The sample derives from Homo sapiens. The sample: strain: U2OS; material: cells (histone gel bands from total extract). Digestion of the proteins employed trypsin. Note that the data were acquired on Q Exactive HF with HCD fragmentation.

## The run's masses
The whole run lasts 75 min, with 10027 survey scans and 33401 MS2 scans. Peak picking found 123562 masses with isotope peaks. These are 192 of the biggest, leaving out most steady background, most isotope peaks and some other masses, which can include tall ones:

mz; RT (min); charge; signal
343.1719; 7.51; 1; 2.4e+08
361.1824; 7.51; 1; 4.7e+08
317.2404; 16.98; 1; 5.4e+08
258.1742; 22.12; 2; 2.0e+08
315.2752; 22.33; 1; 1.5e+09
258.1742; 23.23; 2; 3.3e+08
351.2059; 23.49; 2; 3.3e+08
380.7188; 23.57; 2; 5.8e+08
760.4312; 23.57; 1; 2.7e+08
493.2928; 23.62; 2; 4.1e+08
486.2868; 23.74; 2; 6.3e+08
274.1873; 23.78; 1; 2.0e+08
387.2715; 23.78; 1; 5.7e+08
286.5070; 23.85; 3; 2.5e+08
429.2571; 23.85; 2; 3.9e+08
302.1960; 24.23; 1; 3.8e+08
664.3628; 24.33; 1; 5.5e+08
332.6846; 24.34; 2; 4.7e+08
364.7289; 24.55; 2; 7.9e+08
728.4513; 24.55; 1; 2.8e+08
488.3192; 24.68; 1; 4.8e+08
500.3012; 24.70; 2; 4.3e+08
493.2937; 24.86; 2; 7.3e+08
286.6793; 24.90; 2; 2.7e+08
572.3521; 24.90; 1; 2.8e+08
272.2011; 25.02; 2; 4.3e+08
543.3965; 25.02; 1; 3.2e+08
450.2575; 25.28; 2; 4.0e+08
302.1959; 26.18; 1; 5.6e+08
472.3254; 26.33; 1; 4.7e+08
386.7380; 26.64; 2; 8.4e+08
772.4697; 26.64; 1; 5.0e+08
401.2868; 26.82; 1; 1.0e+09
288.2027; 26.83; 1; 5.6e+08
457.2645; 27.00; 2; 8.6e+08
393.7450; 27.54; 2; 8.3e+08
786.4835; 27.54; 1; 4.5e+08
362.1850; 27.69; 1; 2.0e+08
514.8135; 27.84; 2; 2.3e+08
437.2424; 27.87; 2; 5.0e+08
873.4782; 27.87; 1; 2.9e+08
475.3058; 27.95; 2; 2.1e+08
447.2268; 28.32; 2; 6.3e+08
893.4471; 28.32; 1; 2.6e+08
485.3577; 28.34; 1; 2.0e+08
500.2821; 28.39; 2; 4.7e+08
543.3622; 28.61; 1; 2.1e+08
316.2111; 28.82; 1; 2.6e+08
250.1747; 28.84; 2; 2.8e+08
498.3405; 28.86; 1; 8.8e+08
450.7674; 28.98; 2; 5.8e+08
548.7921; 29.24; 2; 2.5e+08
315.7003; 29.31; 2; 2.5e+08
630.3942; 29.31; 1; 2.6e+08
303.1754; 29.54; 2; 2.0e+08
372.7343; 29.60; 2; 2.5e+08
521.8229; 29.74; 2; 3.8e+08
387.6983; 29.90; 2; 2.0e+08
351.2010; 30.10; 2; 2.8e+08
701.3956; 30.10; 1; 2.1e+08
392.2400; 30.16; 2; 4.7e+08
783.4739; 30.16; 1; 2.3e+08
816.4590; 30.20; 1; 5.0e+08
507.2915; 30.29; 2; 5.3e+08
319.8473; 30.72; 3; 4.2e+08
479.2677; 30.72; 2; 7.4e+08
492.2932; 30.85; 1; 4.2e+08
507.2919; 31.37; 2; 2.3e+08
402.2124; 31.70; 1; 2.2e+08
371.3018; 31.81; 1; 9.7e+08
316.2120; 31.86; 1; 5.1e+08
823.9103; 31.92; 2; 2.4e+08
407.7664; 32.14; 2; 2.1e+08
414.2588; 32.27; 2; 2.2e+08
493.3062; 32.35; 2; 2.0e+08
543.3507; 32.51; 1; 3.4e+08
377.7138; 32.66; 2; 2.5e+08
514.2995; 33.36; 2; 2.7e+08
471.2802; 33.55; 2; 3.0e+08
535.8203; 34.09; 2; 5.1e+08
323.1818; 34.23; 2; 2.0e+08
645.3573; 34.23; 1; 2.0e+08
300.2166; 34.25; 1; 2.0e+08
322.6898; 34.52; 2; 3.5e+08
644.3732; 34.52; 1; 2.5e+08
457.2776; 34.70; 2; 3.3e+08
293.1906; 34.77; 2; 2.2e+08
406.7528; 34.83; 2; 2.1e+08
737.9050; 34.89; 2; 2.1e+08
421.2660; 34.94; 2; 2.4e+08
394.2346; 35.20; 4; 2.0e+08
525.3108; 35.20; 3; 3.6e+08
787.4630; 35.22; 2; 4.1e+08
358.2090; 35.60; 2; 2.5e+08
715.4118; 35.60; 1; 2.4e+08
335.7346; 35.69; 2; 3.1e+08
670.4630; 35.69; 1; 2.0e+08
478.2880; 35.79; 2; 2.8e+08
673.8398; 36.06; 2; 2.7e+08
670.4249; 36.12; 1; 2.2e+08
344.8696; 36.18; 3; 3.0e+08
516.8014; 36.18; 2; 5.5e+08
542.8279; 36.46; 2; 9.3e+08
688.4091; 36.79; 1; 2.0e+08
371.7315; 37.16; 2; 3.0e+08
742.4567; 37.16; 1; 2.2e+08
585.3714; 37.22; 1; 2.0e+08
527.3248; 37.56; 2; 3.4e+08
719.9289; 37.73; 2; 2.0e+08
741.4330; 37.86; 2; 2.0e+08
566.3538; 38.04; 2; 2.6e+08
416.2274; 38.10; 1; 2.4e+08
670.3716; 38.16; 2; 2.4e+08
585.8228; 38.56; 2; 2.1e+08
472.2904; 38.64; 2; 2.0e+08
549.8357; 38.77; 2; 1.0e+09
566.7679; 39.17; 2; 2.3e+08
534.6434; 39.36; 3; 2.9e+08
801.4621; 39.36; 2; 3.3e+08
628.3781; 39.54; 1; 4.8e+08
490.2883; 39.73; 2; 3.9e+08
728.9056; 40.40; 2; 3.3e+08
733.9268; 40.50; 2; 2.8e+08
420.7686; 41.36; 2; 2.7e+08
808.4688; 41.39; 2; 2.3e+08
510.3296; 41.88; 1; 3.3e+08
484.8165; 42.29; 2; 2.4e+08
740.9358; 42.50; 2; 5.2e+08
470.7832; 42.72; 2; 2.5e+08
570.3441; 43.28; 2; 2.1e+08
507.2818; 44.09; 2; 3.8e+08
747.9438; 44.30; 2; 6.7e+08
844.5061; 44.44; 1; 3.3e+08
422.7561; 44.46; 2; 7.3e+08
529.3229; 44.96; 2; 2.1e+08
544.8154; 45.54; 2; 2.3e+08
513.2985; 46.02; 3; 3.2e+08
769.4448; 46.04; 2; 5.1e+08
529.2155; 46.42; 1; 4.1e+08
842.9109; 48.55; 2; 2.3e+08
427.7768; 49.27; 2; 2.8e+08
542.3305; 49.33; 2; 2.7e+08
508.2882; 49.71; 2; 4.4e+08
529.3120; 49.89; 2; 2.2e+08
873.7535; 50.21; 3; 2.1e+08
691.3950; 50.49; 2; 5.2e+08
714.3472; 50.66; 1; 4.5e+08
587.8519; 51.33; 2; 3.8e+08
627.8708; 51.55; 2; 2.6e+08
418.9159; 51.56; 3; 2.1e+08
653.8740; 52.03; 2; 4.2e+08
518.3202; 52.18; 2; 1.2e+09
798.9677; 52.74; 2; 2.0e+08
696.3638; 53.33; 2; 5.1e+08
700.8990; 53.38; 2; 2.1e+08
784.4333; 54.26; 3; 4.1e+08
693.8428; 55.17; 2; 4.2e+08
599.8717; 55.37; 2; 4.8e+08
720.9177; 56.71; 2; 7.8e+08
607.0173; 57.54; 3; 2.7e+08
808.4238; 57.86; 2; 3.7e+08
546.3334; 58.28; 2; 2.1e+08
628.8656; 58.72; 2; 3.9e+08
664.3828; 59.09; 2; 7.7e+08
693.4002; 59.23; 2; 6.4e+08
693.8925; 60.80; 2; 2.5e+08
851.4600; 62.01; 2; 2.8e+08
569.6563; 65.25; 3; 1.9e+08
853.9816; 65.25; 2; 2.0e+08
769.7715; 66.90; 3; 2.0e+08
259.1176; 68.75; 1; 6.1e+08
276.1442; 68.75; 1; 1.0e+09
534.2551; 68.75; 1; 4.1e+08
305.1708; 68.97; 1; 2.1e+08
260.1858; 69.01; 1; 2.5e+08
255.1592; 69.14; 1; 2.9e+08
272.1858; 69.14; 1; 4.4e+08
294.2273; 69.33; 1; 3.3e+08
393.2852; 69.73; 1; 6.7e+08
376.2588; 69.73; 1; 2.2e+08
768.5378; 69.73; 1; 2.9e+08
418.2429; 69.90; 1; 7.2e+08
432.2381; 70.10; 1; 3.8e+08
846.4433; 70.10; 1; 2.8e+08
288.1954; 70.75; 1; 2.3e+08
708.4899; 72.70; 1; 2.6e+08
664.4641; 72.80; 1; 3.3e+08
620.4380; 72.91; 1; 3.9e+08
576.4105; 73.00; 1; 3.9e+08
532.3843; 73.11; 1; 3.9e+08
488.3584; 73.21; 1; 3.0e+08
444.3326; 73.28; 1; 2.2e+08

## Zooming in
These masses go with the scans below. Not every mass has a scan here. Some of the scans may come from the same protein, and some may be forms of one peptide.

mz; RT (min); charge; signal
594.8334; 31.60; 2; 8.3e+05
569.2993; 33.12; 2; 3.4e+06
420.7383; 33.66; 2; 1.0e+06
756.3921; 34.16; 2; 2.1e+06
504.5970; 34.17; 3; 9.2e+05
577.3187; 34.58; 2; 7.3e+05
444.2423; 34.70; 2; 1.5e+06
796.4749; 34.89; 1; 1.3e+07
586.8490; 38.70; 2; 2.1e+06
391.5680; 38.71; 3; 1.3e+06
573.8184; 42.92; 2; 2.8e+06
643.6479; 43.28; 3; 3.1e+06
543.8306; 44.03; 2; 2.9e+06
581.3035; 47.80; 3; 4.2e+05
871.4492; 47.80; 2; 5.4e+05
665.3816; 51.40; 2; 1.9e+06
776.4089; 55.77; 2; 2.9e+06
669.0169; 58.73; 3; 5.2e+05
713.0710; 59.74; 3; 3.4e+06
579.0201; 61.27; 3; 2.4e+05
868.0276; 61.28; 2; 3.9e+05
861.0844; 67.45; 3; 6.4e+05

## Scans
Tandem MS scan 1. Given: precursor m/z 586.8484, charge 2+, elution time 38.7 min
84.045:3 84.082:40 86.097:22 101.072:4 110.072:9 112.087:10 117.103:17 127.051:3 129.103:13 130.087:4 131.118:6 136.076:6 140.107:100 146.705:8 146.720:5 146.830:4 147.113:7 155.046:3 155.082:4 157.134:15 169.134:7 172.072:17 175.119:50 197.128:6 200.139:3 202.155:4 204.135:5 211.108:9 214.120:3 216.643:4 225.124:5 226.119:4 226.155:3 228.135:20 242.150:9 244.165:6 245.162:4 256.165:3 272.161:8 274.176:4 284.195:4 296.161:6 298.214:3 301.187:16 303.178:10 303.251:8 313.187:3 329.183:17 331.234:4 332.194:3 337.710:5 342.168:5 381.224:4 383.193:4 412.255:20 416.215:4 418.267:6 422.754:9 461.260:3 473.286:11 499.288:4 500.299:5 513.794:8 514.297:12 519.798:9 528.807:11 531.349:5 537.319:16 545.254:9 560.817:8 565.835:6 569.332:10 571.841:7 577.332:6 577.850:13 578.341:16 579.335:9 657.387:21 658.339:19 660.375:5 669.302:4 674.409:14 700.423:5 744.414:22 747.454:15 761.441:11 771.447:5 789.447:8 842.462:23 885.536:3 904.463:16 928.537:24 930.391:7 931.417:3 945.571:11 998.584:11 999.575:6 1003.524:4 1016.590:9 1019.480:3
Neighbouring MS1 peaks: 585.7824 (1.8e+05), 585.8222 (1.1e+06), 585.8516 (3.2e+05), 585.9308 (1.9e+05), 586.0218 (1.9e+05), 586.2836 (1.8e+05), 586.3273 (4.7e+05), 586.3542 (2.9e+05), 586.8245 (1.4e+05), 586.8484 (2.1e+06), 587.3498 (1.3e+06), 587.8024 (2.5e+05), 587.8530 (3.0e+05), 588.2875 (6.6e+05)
Matched peaks: y1 +R = 175.119 | y5 = 674.409 | y5++ = 337.710 | y6 +S = 761.441 | y6++ = 381.224 | y7 +K[Propionyl] = 945.571 | y7++ = 473.286 | y8++ +Q = 537.319 | b2 +VQ = 228.135 | b3 +K[Propionyl] = 412.255 | b4 +S = 499.288 | b8 = 998.584 | y3-NH3 = 461.260 | y5-NH3 = 657.387 | y6-NH3 = 744.414 | y7-NH3 = 928.537 | y8-NH3++ = 528.807 | b2-NH3 = 211.108 | a2 = 200.139 | precursor-H2O++ = 577.850 | precursor-NH3++ = 578.341 | int PVFR = 500.299 | imm Q-NH3 = 84.045 | imm Q = 101.072 | imm R-NH3 = 112.087
Matches:
1. VQK[Propionyl]SPVFRR, 0.90

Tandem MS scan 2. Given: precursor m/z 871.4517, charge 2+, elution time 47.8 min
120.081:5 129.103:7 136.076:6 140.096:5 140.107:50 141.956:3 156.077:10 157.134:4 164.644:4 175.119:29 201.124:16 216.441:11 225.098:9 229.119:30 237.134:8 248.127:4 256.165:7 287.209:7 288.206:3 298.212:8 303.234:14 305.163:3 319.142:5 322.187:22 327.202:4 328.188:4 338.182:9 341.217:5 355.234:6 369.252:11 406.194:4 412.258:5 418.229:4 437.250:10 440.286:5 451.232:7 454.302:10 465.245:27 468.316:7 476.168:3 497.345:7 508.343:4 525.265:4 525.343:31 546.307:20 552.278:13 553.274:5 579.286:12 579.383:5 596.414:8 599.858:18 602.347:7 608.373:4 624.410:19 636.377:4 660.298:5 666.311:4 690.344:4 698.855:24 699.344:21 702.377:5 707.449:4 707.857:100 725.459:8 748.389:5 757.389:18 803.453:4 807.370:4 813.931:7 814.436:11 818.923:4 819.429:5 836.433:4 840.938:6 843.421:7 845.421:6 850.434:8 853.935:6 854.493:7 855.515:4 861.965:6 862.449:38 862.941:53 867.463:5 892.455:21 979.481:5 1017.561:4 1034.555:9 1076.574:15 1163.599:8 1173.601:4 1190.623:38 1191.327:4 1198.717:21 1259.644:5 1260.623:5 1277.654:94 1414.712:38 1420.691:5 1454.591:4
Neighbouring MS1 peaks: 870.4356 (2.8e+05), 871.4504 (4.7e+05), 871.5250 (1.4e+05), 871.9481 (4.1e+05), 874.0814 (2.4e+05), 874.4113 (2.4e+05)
Matched peaks: y1 +R = 175.119 | y2 +F = 322.187 | y3 +E = 451.232 | y4 +Q = 579.286 | y6 +K[Propionyl]E = 892.455 | y7 +K[Propionyl] = 1076.574 | y8 +N = 1190.623 | y9 +S = 1277.654 | y10 +H = 1414.712 | y10++ = 707.857 | y11++ +V = 757.389 | y12++ +L = 813.931 | b2 +DL = 229.119 | b3 +V = 328.188 | b4 +H = 465.245 | b5 +S = 552.278 | b6 +N = 666.311 | b7 +K[Propionyl] = 850.434 | b8 +K[Propionyl] = 1034.555 | b9 +E = 1163.599 | b11 +QE = 1420.691 | y2-NH3 = 305.163 | y8-NH3 = 1173.601 | y9-H2O = 1259.644 | y9-NH3 = 1260.623 | y10-H2O++ = 698.855 | y10-NH3++ = 699.344 | y11-H2O++ = 748.389 | a2 = 201.124 | a4 = 437.250 | precursor-H2O++ = 862.449 | precursor-NH3++ = 862.941 | int HS = 225.098 | int VH = 237.134 | int K[Propionyl]K[Propionyl] = 369.252 | imm F = 120.081 | y12++ 13C = 814.436
Matches:
1. DLVHSNK[Propionyl]K[Propionyl]EQEFR, 0.90

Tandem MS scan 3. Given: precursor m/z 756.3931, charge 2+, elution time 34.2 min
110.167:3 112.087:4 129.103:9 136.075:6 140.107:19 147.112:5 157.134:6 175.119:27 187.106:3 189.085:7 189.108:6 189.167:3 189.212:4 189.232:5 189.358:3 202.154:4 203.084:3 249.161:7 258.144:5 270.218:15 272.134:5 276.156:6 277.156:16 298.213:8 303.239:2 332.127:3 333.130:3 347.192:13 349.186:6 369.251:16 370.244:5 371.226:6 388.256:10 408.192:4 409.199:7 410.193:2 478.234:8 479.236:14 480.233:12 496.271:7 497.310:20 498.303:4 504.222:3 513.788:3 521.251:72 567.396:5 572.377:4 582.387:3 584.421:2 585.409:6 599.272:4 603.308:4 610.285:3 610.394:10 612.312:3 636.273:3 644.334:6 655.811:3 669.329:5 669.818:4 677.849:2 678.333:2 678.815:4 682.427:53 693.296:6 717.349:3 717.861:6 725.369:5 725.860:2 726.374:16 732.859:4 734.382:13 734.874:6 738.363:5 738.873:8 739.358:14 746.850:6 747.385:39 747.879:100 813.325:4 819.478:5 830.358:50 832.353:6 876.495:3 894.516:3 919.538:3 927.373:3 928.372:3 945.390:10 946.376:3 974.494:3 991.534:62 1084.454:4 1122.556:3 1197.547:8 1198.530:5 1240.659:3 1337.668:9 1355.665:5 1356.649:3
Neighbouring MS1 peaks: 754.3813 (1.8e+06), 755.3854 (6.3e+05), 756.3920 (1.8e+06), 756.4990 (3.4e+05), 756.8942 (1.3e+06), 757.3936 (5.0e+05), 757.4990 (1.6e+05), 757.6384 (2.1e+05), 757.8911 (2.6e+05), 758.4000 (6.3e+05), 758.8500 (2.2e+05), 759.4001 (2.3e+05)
Matched peaks: y1 +R = 175.119 | y4 +MTN = 521.251 | y5 +D = 636.273 | y6 +G = 693.296 | y7 +H = 830.358 | y8 +D = 945.390 | b2 +K[Propionyl]I = 298.213 | b4 +IR = 567.396 | b5 +D = 682.427 | b6 +H = 819.478 | b7 +G = 876.495 | b8 +D = 991.534 | b8++ = 496.271 | b9 +M = 1122.556 | b10++ +T = 612.312 | b11 +N = 1337.668 | b11++ = 669.329 | y2-NH3 = 272.134 | y4-NH3 = 504.222 | y7-NH3 = 813.325 | y8-H2O = 927.373 | y8-NH3 = 928.372 | y9-NH3 = 1084.454 | y10-NH3 = 1197.547 | y10-NH3++ = 599.272 | y11-NH3++ = 655.811 | b8-NH3 = 974.494 | b10-H2O++ = 603.308 | a1 = 157.134 | a2 = 270.218 | precursor-H2O++ = 747.385 | precursor-NH3++ = 747.879 | int IIRD = 498.303 | imm R-NH3 = 112.087
Matches:
1. K[Propionyl]IIRDHGDMTNR, 0.85

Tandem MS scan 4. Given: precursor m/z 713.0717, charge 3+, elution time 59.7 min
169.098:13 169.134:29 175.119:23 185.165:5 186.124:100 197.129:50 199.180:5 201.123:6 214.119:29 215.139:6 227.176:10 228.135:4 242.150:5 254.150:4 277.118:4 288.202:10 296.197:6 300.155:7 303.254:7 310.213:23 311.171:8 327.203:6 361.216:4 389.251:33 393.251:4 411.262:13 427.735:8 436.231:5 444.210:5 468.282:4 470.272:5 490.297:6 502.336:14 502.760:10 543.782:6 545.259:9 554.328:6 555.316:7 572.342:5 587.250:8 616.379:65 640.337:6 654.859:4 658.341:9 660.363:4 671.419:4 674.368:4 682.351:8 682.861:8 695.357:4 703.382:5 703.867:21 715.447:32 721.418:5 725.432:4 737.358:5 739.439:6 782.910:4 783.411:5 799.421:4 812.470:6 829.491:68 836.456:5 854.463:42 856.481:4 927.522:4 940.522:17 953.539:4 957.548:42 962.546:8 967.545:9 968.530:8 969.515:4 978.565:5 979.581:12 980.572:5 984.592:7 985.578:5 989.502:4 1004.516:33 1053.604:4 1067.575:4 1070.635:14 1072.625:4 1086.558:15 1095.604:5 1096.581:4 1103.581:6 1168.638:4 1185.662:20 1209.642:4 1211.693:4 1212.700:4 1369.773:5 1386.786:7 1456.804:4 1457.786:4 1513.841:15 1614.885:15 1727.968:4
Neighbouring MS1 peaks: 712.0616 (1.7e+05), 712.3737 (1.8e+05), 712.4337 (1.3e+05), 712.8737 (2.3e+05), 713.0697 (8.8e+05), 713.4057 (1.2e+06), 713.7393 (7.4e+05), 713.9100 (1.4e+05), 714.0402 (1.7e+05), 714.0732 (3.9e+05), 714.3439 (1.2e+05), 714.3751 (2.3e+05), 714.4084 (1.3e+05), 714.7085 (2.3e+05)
Matched peaks: y1 +R = 175.119 | y2 +L = 288.202 | y3 +T = 389.251 | y4 +I = 502.336 | y5 +N = 616.379 | y6 +V = 715.447 | y7 +N = 829.491 | y8 +Q = 957.548 | y9 +L = 1070.635 | y10 +D = 1185.662 | y11 +K[Propionyl] = 1369.773 | y12 +S = 1456.804 | y13 +G = 1513.841 | y14 +T = 1614.885 | y15 +I = 1727.968 | y17++ +PV = 962.546 | b2 +NV = 214.119 | b3 +P = 311.171 | b10 = 1067.575 | b12++ +LQ = 654.859 | y7-NH3 = 812.470 | y8-NH3 = 940.522 | y8-H2O++ = 470.272 | y9-NH3 = 1053.604 | y10-NH3 = 1168.638 | y17-H2O++ = 953.539 | a2 = 186.124 | int VP-CO = 169.134 | int VP = 197.129 | int IT = 215.139 | int NI = 228.135 | int LQ = 242.150 | int VPV = 296.197 | int K[Propionyl]D = 300.155 | int PVI = 310.213 | int VNI = 327.203 | int PVIT = 411.262 | int GSK[Propionyl]D = 444.210 | int PVITG = 468.282 | int PVITGS = 555.316
Matches:
1. NVPVITGSK[Propionyl]DLQNVNITLR, 0.90

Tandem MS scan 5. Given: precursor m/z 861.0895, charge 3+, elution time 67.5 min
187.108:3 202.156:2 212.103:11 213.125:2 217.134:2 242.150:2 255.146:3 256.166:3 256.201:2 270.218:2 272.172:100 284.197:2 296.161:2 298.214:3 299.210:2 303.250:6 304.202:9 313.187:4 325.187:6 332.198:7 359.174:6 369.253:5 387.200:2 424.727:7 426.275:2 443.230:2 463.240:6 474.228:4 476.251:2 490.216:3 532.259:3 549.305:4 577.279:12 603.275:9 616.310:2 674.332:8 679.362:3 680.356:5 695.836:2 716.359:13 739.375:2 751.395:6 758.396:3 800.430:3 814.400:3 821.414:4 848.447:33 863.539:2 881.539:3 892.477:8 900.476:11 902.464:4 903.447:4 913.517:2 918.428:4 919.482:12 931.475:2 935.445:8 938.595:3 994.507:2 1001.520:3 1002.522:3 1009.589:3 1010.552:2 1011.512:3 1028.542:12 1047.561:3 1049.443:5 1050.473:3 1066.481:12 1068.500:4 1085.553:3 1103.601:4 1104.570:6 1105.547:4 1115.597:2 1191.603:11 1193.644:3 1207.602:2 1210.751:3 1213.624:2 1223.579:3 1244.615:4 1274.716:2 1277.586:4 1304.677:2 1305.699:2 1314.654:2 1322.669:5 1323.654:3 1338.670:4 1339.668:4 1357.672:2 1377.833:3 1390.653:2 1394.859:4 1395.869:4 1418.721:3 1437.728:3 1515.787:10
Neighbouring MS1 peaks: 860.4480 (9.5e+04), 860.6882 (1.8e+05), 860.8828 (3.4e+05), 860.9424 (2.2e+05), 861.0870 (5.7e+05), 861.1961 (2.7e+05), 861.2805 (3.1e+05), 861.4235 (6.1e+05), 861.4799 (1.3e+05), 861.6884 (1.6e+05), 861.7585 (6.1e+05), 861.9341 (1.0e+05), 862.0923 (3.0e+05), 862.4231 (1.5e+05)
Matched peaks: y2 +PR = 272.172 | y3 +D = 387.200 | y4 +S = 474.228 | y5 +E = 603.275 | y6 +L = 716.359 | y7 +K[Propionyl] = 900.476 | y8 +Q = 1028.542 | y9 +Y = 1191.603 | y10 +L = 1304.677 | y11 +N = 1418.721 | y12 +P = 1515.787 | y12++ = 758.396 | b2 +K[Propionyl]F = 332.198 | b3 +M = 463.240 | b4 +N = 577.279 | b5 +P = 674.332 | b6 +F = 821.414 | b7 +N = 935.445 | b8 +M = 1066.481 | b10 +PN = 1277.586 | b11 +L = 1390.653 | b11++ = 695.836 | y2-NH3 = 255.146 | y8-NH3 = 1011.512 | b7-NH3 = 918.428 | b8-NH3 = 1049.443 | a2 = 304.202 | int NP = 212.103 | int K[Propionyl]L-CO = 270.218 | int K[Propionyl]L = 298.214 | int QK[Propionyl] = 313.187 | int PNL = 325.187 | int NPF = 359.174 | int QK[Propionyl]L = 426.275 | int YQK[Propionyl] = 476.251 | int FMNP = 490.216 | int PNLYQ = 616.310 | int PNLYQK[Propionyl] = 800.430
Matches:
1. K[Propionyl]FMNPFNMPNLYQK[Propionyl]LESDPR, 0.80
2. [Propionyl]-KFMNPFNMPNLYQK[Propionyl]LESDPR, 0.10

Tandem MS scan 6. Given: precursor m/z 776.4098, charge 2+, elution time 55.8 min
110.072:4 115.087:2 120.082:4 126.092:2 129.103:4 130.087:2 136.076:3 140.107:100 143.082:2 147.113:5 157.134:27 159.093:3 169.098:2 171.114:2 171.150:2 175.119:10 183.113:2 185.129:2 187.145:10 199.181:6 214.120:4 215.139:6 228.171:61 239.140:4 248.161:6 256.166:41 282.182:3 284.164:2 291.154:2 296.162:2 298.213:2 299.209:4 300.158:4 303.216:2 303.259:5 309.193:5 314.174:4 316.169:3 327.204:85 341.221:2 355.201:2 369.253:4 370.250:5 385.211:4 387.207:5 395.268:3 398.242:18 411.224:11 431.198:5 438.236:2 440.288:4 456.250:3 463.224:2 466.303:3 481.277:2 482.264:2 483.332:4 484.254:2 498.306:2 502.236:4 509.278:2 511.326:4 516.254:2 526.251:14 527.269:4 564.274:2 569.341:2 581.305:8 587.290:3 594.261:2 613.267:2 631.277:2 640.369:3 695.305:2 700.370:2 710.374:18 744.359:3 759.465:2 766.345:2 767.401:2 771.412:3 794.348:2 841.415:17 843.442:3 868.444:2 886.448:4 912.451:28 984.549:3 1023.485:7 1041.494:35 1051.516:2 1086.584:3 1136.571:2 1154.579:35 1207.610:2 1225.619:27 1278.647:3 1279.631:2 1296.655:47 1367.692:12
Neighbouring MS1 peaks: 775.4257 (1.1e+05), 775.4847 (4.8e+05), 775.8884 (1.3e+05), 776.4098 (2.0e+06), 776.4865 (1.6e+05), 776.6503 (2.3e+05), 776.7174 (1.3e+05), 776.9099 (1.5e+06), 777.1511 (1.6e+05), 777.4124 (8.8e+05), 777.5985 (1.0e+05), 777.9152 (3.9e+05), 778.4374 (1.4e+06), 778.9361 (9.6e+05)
Matched peaks: y1 +K = 147.113 | y2 +T = 248.161 | y3 +Y = 411.224 | y4 +D = 526.251 | y5 +K[Propionyl] = 710.374 | y6 +M = 841.415 | y7 +A = 912.451 | y8 +E = 1041.494 | y9 +L = 1154.579 | y10 +A = 1225.619 | y11 +A = 1296.655 | y12 +A = 1367.692 | b2 +K[Propionyl]A = 256.166 | b3 +A = 327.204 | b4 +A = 398.242 | b5 +L = 511.326 | b6 +E = 640.369 | y1-H2O = 129.103 | y1-NH3 = 130.087 | y8-H2O = 1023.485 | y9-H2O = 1136.571 | y10-H2O = 1207.610 | y11-H2O = 1278.647 | y11-NH3 = 1279.631 | b2-NH3 = 239.140 | b3-H2O = 309.193 | a1 = 157.134 | a2 = 228.171 | a3 = 299.209 | a5 = 483.332 | precursor-H2O++ = 767.401 | int AA-CO = 115.087 | int AA = 143.082 | int AL = 185.129 | int AAA = 214.120 | int ALE-H2O = 296.162 | int K[Propionyl]D = 300.158 | int ALE = 314.174 | int MK[Propionyl] = 316.169 | int AALE = 385.211 | int AMK[Propionyl] = 387.207 | int MK[Propionyl]D = 431.198 | int K[Propionyl]DY = 463.224 | int AMK[Propionyl]D = 502.236 | int EAMK[Propionyl] = 516.254 | int MK[Propionyl]DY = 594.261 | imm Y = 136.076
Matches:
1. K[Propionyl]AAALEAMK[Propionyl]DYTK, 0.90

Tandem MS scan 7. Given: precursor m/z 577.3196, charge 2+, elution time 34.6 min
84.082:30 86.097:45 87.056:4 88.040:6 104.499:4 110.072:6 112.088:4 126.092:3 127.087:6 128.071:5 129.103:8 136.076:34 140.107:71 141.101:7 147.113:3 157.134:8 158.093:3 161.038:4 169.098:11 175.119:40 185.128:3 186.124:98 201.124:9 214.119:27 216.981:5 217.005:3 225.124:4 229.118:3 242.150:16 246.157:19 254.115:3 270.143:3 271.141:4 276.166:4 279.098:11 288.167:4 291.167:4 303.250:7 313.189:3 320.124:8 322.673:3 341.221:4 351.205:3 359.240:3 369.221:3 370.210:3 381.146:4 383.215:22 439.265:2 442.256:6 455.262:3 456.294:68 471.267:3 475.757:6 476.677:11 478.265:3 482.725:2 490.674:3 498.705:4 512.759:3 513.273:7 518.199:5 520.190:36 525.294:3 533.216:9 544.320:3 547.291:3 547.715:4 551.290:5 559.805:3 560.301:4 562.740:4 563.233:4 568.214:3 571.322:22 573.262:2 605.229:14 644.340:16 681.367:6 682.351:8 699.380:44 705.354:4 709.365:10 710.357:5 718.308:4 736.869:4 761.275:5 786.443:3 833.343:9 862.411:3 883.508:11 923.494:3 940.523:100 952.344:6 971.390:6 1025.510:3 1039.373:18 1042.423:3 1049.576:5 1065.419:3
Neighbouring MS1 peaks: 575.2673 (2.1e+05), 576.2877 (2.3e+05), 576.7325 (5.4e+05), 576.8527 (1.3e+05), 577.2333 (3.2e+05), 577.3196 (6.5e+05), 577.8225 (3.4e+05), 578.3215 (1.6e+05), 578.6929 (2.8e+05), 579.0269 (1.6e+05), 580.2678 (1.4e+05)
Matched peaks: y1 +R = 175.119 | y2 +K[Propionyl] = 359.240 | y3 +P = 456.294 | y4 +D = 571.322 | y5 +Q = 699.380 | y6 +K[Propionyl] = 883.508 | y6++ = 442.256 | y7 +G = 940.523 | b2 +NV = 214.119 | b3 +G = 271.141 | b4 +K[Propionyl] = 455.262 | y1-NH3 = 158.093 | y3-NH3 = 439.265 | y5-H2O = 681.367 | y5-NH3 = 682.351 | y7-NH3 = 923.494 | b3-NH3 = 254.115 | a1 = 87.056 | a2 = 186.124 | int GK[Propionyl] = 242.150 | int K[Propionyl]Q = 313.189 | int VGK[Propionyl] = 341.221 | int GK[Propionyl]Q = 370.210 | imm D = 88.040 | imm R-NH3 = 112.088
Matches:
1. NVGK[Propionyl]QDPK[Propionyl]R, 0.90

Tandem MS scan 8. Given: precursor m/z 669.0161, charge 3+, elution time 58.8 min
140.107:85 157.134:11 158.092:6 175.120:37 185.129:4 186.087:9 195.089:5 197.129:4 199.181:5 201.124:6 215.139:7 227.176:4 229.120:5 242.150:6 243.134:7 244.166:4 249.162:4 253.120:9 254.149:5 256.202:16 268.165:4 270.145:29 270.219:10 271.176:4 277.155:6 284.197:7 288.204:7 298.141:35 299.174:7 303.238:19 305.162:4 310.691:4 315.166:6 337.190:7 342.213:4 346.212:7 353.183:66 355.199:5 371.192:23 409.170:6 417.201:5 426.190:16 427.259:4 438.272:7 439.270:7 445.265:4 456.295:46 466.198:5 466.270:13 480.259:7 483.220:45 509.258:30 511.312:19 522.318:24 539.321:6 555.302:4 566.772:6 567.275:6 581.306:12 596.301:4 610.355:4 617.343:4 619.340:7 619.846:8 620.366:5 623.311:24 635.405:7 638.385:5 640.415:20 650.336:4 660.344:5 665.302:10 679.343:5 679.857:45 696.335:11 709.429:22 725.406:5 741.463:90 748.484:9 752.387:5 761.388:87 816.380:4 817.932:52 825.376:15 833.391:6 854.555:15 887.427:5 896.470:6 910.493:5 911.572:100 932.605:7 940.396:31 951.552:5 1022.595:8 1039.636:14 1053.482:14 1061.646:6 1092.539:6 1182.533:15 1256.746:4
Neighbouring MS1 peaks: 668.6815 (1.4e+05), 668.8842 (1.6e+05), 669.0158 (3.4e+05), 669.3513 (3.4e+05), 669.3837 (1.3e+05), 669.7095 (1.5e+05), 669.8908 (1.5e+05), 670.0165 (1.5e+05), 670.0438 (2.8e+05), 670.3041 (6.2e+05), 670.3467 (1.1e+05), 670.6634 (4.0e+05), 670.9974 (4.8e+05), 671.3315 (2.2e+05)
Matched peaks: y1 +R = 175.120 | y4 +GTF = 480.259 | y5 +T = 581.306 | y6 +D = 696.335 | y7 +E = 825.376 | y8 +D = 940.396 | y9 +L = 1053.482 | y10 +E = 1182.533 | b2 +K[Propionyl]V = 284.197 | b4 +PG = 438.272 | b6 +VT = 638.385 | b7 +A = 709.429 | b9 +IE = 951.552 | y1-NH3 = 158.092 | y2-NH3 = 305.162 | b6-H2O++ = 310.691 | b7-H2O++ = 346.212 | a1 = 157.134 | a2 = 256.202
Matches:
1. K[Propionyl]VPGVTAIELDEDTGTFR with an M+1 precursor, 0.75

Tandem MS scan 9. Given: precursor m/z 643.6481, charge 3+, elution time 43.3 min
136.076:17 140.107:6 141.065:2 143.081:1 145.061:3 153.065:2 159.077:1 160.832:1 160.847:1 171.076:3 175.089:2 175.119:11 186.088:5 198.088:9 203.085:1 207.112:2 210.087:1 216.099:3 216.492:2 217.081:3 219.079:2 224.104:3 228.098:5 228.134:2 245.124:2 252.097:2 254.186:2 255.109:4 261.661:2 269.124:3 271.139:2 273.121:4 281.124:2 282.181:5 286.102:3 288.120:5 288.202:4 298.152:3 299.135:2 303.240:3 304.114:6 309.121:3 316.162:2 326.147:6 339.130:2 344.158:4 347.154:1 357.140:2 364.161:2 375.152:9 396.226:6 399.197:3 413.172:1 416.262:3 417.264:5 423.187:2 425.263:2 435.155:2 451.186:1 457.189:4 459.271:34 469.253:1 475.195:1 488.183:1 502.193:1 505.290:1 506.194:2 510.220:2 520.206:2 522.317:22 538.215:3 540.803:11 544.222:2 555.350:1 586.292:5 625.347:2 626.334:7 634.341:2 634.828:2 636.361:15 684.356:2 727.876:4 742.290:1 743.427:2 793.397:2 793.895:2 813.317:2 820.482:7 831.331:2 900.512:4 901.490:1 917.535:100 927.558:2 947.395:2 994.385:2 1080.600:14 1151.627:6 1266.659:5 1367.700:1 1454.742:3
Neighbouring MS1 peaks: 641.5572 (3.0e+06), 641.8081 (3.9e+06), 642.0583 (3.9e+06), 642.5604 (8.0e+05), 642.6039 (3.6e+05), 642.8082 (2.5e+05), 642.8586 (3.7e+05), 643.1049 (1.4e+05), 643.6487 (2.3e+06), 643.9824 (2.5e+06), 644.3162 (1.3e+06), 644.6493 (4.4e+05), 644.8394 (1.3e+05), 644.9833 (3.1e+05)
Matched peaks: y1 +R = 175.119 | y2 +L = 288.202 | y3 +H = 425.263 | y4 +P = 522.317 | y4++ = 261.661 | y5 +N = 636.361 | y6 +K[Propionyl] = 820.482 | y7 +P = 917.535 | y7++ = 459.271 | y8 +Y = 1080.600 | y8++ = 540.803 | y9 +A = 1151.627 | y10 +D = 1266.659 | y11 +T = 1367.700 | y11++ = 684.356 | y12 +S = 1454.742 | y12++ = 727.876 | y13++ +M = 793.397 | b3 +GAG = 186.088 | b4 +S = 273.121 | b5 +A = 344.158 | b6 +M = 475.195 | y4-NH3 = 505.290 | y7-NH3 = 900.512 | b4-H2O = 255.109 | b5-H2O = 326.147 | b6-H2O = 457.189 | b7-H2O = 544.222 | b10-H2O = 831.331 | b11-H2O = 994.385 | a4 = 245.124 | a5 = 316.162 | int SA-H2O = 141.065 | int GS = 145.061 | int SA = 159.077 | int AM-CO = 175.089 | int AGS-H2O = 198.088 | int AM = 203.085 | int AGS = 216.099 | int TD = 217.081 | int MS = 219.079 | int PK[Propionyl]-CO = 254.186 | int PK[Propionyl] = 282.181 | int STD-H2O = 286.102 | int TDA = 288.120 | int STD = 304.114 | int STDA = 375.152 | int PK[Propionyl]N = 396.226 | int MSTD = 435.155 | int TDAY = 451.186 | int PK[Propionyl]NPHL = 743.427 | imm Y = 136.076 | y13++ 13C = 793.895
Matches:
1. GAGSAMSTDAYPK[Propionyl]NPHLR, 0.90

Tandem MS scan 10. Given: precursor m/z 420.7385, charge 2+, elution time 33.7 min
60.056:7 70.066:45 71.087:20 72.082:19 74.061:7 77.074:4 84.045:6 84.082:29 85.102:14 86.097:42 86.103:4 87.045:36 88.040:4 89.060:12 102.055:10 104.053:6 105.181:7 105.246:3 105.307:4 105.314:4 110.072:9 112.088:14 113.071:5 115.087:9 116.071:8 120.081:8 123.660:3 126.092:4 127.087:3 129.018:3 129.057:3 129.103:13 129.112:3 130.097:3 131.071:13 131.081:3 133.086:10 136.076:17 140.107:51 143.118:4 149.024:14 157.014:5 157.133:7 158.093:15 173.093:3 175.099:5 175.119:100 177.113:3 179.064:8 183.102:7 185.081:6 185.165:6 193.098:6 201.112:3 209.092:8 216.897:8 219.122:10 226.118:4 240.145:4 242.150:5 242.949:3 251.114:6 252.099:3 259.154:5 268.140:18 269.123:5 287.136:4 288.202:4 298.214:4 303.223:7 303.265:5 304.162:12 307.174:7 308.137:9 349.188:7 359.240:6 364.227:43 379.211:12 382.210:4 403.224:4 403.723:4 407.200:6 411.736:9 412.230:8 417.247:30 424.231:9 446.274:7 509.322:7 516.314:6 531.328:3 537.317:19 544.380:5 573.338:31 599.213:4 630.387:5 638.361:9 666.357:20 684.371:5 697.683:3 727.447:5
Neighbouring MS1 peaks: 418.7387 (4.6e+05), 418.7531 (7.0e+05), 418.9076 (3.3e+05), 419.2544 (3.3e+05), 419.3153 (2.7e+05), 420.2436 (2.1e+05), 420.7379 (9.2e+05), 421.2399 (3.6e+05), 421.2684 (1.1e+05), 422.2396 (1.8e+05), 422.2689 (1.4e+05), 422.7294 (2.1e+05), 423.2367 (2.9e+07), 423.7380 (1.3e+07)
Matched peaks: y1 +R = 175.119 | y2 +E = 304.162 | y3 +L = 417.247 | y4 +V = 516.314 | y5 +G = 573.338 | b2 +[Gln->pyro-Glu]-QR = 268.140 | b4 +GV = 424.231 | b5 +L = 537.317 | b6 +E = 666.357 | y1-NH3 = 158.093 | y2-NH3 = 287.136 | b2-NH3 = 251.114 | b3-NH3 = 308.137 | b4-NH3 = 407.200 | a1 = 84.045 | a2 = 240.145 | a5 = 509.322 | a6 = 638.361 | precursor-H2O++ = 411.736 | precursor-NH3++ = 412.230 | imm V = 72.082 | imm L/I = 86.097 | imm E = 102.055 | imm R-NH3 = 112.088 | imm R = 129.112
Matches:
1. [Gln->pyro-Glu]-QRGVLER, 0.99

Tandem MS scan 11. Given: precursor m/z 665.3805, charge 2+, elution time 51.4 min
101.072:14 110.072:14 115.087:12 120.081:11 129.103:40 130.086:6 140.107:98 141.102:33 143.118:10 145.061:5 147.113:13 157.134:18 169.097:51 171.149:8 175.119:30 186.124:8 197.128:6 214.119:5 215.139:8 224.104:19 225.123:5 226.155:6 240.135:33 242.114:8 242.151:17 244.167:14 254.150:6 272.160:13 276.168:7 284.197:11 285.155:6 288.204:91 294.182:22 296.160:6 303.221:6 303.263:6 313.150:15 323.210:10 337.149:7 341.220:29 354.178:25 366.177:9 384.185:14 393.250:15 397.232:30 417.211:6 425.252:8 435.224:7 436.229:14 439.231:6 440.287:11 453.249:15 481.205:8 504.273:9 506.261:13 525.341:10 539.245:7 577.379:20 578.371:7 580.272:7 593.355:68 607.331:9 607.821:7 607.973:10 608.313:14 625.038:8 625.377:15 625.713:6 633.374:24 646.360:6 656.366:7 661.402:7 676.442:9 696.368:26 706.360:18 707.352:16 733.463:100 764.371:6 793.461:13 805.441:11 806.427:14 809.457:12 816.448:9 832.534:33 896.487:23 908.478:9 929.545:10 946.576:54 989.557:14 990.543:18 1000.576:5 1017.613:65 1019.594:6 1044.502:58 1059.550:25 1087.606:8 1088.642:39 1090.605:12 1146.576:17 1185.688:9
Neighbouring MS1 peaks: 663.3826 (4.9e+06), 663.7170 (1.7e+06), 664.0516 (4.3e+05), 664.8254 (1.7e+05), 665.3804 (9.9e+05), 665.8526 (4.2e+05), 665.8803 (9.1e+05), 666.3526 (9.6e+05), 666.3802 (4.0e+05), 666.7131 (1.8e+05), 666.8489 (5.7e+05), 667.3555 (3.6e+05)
Matched peaks: y1 +K = 147.113 | y2 +F = 294.182 | y3 +V = 393.250 | y4 +K[Propionyl] = 577.379 | y5 +V = 676.442 | y6 +G = 733.463 | y7 +V = 832.534 | y8 +N = 946.576 | y9 +A = 1017.613 | y10 +A = 1088.642 | y11 +P = 1185.688 | y11++ = 593.355 | b2 +GS = 145.061 | b3 +P = 242.114 | b4 +A = 313.150 | b5 +A = 384.185 | y1-H2O = 129.103 | y1-NH3 = 130.086 | y8-NH3 = 929.545 | y9-NH3 = 1000.576 | b3-H2O = 224.104 | b5-H2O = 366.177 | b6-NH3 = 481.205 | b7-NH3 = 580.272 | a3 = 214.119 | a4 = 285.155 | precursor-H2O++ = 656.366 | int PAA = 240.135 | int GVK[Propionyl] = 341.220 | int PAAN = 354.178 | int VGVK[Propionyl] = 440.287 | int PAANV = 453.249 | imm F = 120.081
Matches:
1. GSPAANVGVK[Propionyl]VFK, 0.90

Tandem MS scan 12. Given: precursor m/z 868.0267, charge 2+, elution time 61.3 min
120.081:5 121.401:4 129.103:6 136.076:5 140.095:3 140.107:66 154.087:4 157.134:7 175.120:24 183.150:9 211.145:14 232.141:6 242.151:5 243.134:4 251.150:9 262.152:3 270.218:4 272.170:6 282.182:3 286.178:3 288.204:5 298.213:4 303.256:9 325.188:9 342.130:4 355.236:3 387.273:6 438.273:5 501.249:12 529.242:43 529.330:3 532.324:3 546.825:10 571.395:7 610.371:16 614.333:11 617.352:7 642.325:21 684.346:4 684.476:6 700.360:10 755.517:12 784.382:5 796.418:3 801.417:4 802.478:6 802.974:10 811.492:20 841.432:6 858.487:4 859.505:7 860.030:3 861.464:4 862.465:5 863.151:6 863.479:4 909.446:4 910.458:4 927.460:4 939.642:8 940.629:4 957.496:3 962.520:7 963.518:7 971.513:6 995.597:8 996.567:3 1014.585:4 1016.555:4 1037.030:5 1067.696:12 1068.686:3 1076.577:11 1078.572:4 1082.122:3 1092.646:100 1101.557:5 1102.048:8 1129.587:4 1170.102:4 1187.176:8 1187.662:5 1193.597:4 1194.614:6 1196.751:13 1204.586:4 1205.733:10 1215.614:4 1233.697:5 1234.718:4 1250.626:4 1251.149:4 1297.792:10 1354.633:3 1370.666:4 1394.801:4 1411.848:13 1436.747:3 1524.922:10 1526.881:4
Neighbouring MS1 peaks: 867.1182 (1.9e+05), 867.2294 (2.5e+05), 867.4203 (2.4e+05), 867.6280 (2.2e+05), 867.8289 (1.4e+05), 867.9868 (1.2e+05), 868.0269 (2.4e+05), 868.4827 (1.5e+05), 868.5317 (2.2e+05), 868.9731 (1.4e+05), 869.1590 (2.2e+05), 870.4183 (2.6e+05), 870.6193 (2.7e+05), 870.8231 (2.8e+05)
Matched peaks: y1 +R = 175.120 | y2 +L = 288.204 | y3 +V = 387.273 | y4 +K[Propionyl] = 571.395 | y5 +L = 684.476 | y6 +A = 755.517 | y7 +K[Propionyl] = 939.642 | y8 +Q = 1067.696 | y9 +E = 1196.751 | y10 +T = 1297.792 | y11 +N = 1411.848 | y12 +L = 1524.922 | y13++ +P = 811.492 | b2 +IP = 211.145 | b4 +LN = 438.273 | b7 +TEQ = 796.418 | y11-NH3 = 1394.801 | y13-H2O++ = 802.478 | y13-NH3++ = 802.974 | b8-NH3 = 963.518 | a2 = 183.150 | int PLN = 325.188
Matches:
1. IPLNTEQK[Propionyl]ALK[Propionyl]VLR, 0.90

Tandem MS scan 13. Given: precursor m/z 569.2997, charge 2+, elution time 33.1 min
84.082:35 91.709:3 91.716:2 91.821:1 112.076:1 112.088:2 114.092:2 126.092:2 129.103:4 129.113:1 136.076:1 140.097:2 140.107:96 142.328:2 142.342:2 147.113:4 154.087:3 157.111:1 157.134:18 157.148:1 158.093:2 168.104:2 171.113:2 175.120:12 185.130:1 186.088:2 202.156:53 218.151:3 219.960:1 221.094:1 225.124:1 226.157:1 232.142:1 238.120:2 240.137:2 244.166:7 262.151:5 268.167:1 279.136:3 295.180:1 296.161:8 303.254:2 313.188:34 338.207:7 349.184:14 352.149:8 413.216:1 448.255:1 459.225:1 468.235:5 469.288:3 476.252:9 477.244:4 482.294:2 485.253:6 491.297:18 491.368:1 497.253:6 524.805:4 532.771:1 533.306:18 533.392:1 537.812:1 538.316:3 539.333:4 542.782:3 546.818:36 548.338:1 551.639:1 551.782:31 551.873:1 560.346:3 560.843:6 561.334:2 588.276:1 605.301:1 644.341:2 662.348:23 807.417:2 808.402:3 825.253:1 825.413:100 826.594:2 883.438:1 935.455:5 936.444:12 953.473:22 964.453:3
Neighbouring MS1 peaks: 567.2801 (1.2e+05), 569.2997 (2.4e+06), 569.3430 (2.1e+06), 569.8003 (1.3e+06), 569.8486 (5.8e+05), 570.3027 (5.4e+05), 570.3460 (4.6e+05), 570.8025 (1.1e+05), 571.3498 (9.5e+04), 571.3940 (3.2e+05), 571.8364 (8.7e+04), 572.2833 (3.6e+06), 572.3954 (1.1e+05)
Matched peaks: y1 +R = 175.120 | y2 +S = 262.151 | y3 +S = 349.184 | y4 +K[Propionyl] = 533.306 | y5 +E = 662.348 | y6 +Y = 825.413 | y7 +Q = 953.473 | y7++ = 477.244 | b2 +K[Propionyl]Q = 313.188 | b3 +Y = 476.252 | b4 +E = 605.301 | y1-H2O = 157.111 | y1-NH3 = 158.093 | y5-H2O = 644.341 | y7-H2O = 935.455 | y7-NH3 = 936.444 | y7-H2O++ = 468.235 | b2-H2O = 295.180 | b2-NH3 = 296.161 | b3-NH3 = 459.225 | a1 = 157.134 | a3 = 448.255 | imm R-NH3 = 112.088 | imm R = 129.113 | imm Y = 136.076
Matches:
1. K[Propionyl]QYEK[Propionyl]SSR, 0.70
2. [Propionyl]-KQYEK[Propionyl]SSR, 0.20

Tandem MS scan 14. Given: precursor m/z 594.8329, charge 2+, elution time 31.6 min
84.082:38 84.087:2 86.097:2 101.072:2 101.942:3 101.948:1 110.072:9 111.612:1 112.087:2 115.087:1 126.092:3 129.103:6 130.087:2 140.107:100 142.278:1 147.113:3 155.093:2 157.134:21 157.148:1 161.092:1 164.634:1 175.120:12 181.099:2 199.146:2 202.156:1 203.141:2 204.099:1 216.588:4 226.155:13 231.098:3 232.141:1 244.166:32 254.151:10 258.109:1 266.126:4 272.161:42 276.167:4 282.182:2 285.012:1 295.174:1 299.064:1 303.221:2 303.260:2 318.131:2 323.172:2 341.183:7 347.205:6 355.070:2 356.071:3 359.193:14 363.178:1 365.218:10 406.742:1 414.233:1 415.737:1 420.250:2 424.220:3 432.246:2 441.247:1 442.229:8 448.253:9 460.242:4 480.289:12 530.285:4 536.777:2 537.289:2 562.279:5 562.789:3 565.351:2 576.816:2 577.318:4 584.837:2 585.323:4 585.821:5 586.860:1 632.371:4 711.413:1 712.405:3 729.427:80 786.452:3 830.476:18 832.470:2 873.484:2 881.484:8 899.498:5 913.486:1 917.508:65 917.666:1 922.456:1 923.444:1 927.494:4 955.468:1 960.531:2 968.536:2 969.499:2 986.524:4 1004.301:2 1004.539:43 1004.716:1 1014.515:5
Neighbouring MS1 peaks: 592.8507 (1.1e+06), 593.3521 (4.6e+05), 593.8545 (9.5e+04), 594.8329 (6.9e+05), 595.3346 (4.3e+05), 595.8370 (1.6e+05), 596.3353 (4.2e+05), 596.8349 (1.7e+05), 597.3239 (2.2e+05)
Matched peaks: y1 +R = 175.120 | y2 +T = 276.167 | y3 +A = 347.205 | y4 +T = 448.253 | y5 +K[Propionyl] = 632.371 | y6 +P = 729.427 | y6++ = 365.218 | y7 +T = 830.476 | y7++ = 415.737 | y8 +S = 917.508 | y9 +S = 1004.539 | b2 +K[Propionyl]S = 272.161 | b3 +S = 359.193 | b4 +T = 460.242 | y6-H2O = 711.413 | y6-NH3 = 712.405 | y8-H2O = 899.498 | y9-H2O = 986.524 | b2-H2O = 254.151 | b3-H2O = 341.183 | b4-H2O = 442.229 | a1 = 157.134 | a2 = 244.166 | a4 = 432.246 | int PK[Propionyl] = 282.182 | imm R-NH3 = 112.087
Matches:
1. K[Propionyl]SSTPK[Propionyl]TATR, 0.90

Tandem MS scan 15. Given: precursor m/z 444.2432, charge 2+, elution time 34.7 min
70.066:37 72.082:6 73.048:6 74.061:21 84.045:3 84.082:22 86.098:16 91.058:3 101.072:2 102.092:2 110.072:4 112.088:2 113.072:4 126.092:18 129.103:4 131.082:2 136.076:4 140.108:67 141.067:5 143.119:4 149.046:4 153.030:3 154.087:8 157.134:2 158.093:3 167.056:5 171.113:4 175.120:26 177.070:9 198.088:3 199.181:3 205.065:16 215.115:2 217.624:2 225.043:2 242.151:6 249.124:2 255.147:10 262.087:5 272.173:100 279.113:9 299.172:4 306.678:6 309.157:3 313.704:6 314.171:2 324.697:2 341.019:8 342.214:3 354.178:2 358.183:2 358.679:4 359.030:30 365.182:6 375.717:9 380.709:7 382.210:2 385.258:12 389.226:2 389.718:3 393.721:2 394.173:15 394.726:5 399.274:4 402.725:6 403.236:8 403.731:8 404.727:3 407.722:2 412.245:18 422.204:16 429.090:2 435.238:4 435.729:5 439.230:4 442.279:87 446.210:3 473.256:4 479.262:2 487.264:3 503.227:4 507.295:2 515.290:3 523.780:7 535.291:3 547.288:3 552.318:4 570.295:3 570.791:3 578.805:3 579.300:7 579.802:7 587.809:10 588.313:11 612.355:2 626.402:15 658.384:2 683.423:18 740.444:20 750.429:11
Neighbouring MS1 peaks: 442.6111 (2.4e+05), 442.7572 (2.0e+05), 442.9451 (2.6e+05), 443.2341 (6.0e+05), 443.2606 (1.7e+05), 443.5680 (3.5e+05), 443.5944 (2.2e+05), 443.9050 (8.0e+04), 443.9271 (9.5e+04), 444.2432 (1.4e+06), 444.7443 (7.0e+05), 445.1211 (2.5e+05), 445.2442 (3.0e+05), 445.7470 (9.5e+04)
Matched peaks: y1 +R = 175.120 | y2 +P = 272.173 | y3 +I = 385.258 | y4 +G = 442.279 | y5 +K[Propionyl] = 626.402 | y5++ = 313.704 | y6 +G = 683.423 | y6++ = 342.214 | y7 +G = 740.444 | b2 +M[Oxidation]G = 205.065 | b3 +G = 262.087 | b4 +K[Propionyl] = 446.210 | b5 +G = 503.227 | y1-NH3 = 158.093 | y2-NH3 = 255.147 | b2-CH4SO = 141.067 | b3-CH4SO = 198.088 | b4-CH4SO = 382.210 | b5-CH4SO = 439.230 | b6-CH4SO = 552.318 | a2 = 177.070 | precursor-CH4SO++ = 412.245 | precursor-H2O++ = 435.238 | precursor-NH3++ = 435.729 | int GI-CO = 143.119 | int GI = 171.113 | int GK[Propionyl] = 242.151 | int GGK[Propionyl] = 299.172 | imm P = 70.066 | imm L/I = 86.098 | imm R-NH3 = 112.088
Matches:
1. M[Oxidation]GGK[Propionyl]GIPR, 0.90

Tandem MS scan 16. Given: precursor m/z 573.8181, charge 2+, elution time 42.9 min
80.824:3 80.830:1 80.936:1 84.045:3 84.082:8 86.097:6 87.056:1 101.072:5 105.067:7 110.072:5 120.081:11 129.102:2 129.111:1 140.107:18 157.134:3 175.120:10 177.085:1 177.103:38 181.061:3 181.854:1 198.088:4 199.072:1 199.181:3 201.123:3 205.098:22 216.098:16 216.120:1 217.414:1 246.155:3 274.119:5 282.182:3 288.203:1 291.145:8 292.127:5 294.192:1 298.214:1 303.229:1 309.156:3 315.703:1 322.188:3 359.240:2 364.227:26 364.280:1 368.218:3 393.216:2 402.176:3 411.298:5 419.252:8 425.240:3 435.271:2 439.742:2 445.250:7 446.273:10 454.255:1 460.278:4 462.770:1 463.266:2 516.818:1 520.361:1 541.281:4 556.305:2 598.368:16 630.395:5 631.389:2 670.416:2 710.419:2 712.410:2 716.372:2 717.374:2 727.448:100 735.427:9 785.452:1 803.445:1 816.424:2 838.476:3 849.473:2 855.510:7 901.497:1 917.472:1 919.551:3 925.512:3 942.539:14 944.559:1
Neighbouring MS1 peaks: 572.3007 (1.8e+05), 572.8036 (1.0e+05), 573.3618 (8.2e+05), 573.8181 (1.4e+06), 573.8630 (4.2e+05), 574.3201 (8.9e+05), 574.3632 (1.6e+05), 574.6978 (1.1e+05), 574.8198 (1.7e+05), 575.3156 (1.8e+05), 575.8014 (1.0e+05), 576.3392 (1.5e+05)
Matched peaks: y1 +R = 175.120 | y2 +A = 246.155 | y3 +L = 359.240 | y4 +S = 446.273 | y5 +K[Propionyl] = 630.395 | y5++ = 315.703 | y6 +P = 727.448 | y6++ = 364.227 | y7 +Q = 855.510 | y8 +S = 942.539 | b2 +GF = 205.098 | b3 +S = 292.127 | y6-NH3 = 710.419 | y7-NH3 = 838.476 | y7-H2O++ = 419.252 | y8-NH3 = 925.512 | y8-H2O++ = 462.770 | b3-H2O = 274.119 | b4-H2O = 402.176 | a2 = 177.103 | int SQ-H2O = 198.088 | int SL = 201.123 | int SQ = 216.098 | int PK[Propionyl] = 282.182 | imm Q-NH3 = 84.045 | imm L/I = 86.097 | imm Q = 101.072 | imm F = 120.081
Matches:
1. GFSQPK[Propionyl]SLAR, 0.90

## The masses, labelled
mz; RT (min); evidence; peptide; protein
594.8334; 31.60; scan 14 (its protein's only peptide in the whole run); K[Propionyl]SSTPK[Propionyl]TATR; MAP1S (rests on one peptide)
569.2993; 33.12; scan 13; K[Propionyl]QYEK[Propionyl]SSR (site uncertain); LUC7L3
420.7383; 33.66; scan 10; [Gln->pyro-Glu]-QRGVLER; SNAP29
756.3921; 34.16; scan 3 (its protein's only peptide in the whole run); K[Propionyl]IIRDHGDMTNR; PRPF8 (rests on one peptide)
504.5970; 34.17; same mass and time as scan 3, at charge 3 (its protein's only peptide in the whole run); K[Propionyl]IIRDHGDMTNR; PRPF8 (rests on one peptide)
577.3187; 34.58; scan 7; NVGK[Propionyl]QDPK[Propionyl]R; PSMD14
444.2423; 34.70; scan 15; M[Oxidation]GGK[Propionyl]GIPR; DNAJA3
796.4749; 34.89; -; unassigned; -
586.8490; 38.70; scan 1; VQK[Propionyl]SPVFRR; DNAJA3
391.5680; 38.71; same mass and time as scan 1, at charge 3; VQK[Propionyl]SPVFRR; DNAJA3
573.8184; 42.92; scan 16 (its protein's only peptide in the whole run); GFSQPK[Propionyl]SLAR; ZNF787 (rests on one peptide)
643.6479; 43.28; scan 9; GAGSAMSTDAYPK[Propionyl]NPHLR; SNAP29
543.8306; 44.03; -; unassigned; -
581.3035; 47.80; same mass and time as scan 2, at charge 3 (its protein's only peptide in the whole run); DLVHSNK[Propionyl]K[Propionyl]EQEFR; THRAP3 (rests on one peptide)
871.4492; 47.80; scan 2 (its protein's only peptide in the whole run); DLVHSNK[Propionyl]K[Propionyl]EQEFR; THRAP3 (rests on one peptide)
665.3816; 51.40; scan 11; GSPAANVGVK[Propionyl]VFK; TTR of Bos taurus, a contaminant
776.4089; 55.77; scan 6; K[Propionyl]AAALEAMK[Propionyl]DYTK; STIP1
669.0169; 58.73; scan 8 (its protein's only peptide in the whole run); K[Propionyl]VPGVTAIELDEDTGTFR with an M+1 precursor (uncertain); FXR1, if the peptide is right (rests on one peptide)
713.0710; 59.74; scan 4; NVPVITGSK[Propionyl]DLQNVNITLR; PHB1
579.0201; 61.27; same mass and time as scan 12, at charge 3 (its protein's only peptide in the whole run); IPLNTEQK[Propionyl]ALK[Propionyl]VLR; NUP85 (rests on one peptide)
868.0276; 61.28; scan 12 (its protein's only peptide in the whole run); IPLNTEQK[Propionyl]ALK[Propionyl]VLR; NUP85 (rests on one peptide)
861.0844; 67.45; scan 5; K[Propionyl]FMNPFNMPNLYQK[Propionyl]LESDPR (site uncertain); STIP1

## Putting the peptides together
- Scans 1 and 15: 2 peptides of DnaJ homolog subfamily A member 3, mitochondrial (DNAJA3, Q96EY1). These scans cover residues 333-341 and 388-395 of its 480 residues.
- Scans 5 and 6: 2 peptides of Stress-induced-phosphoprotein 1 (STIP1, P31948). These scans cover residues 123-142 and 434-446 of its 543 residues.
- Scans 9 and 10: 2 peptides of Synaptosomal-associated protein 29 (SNAP29, O95721). These scans cover residues 84-90 and 179-196 of its 258 residues.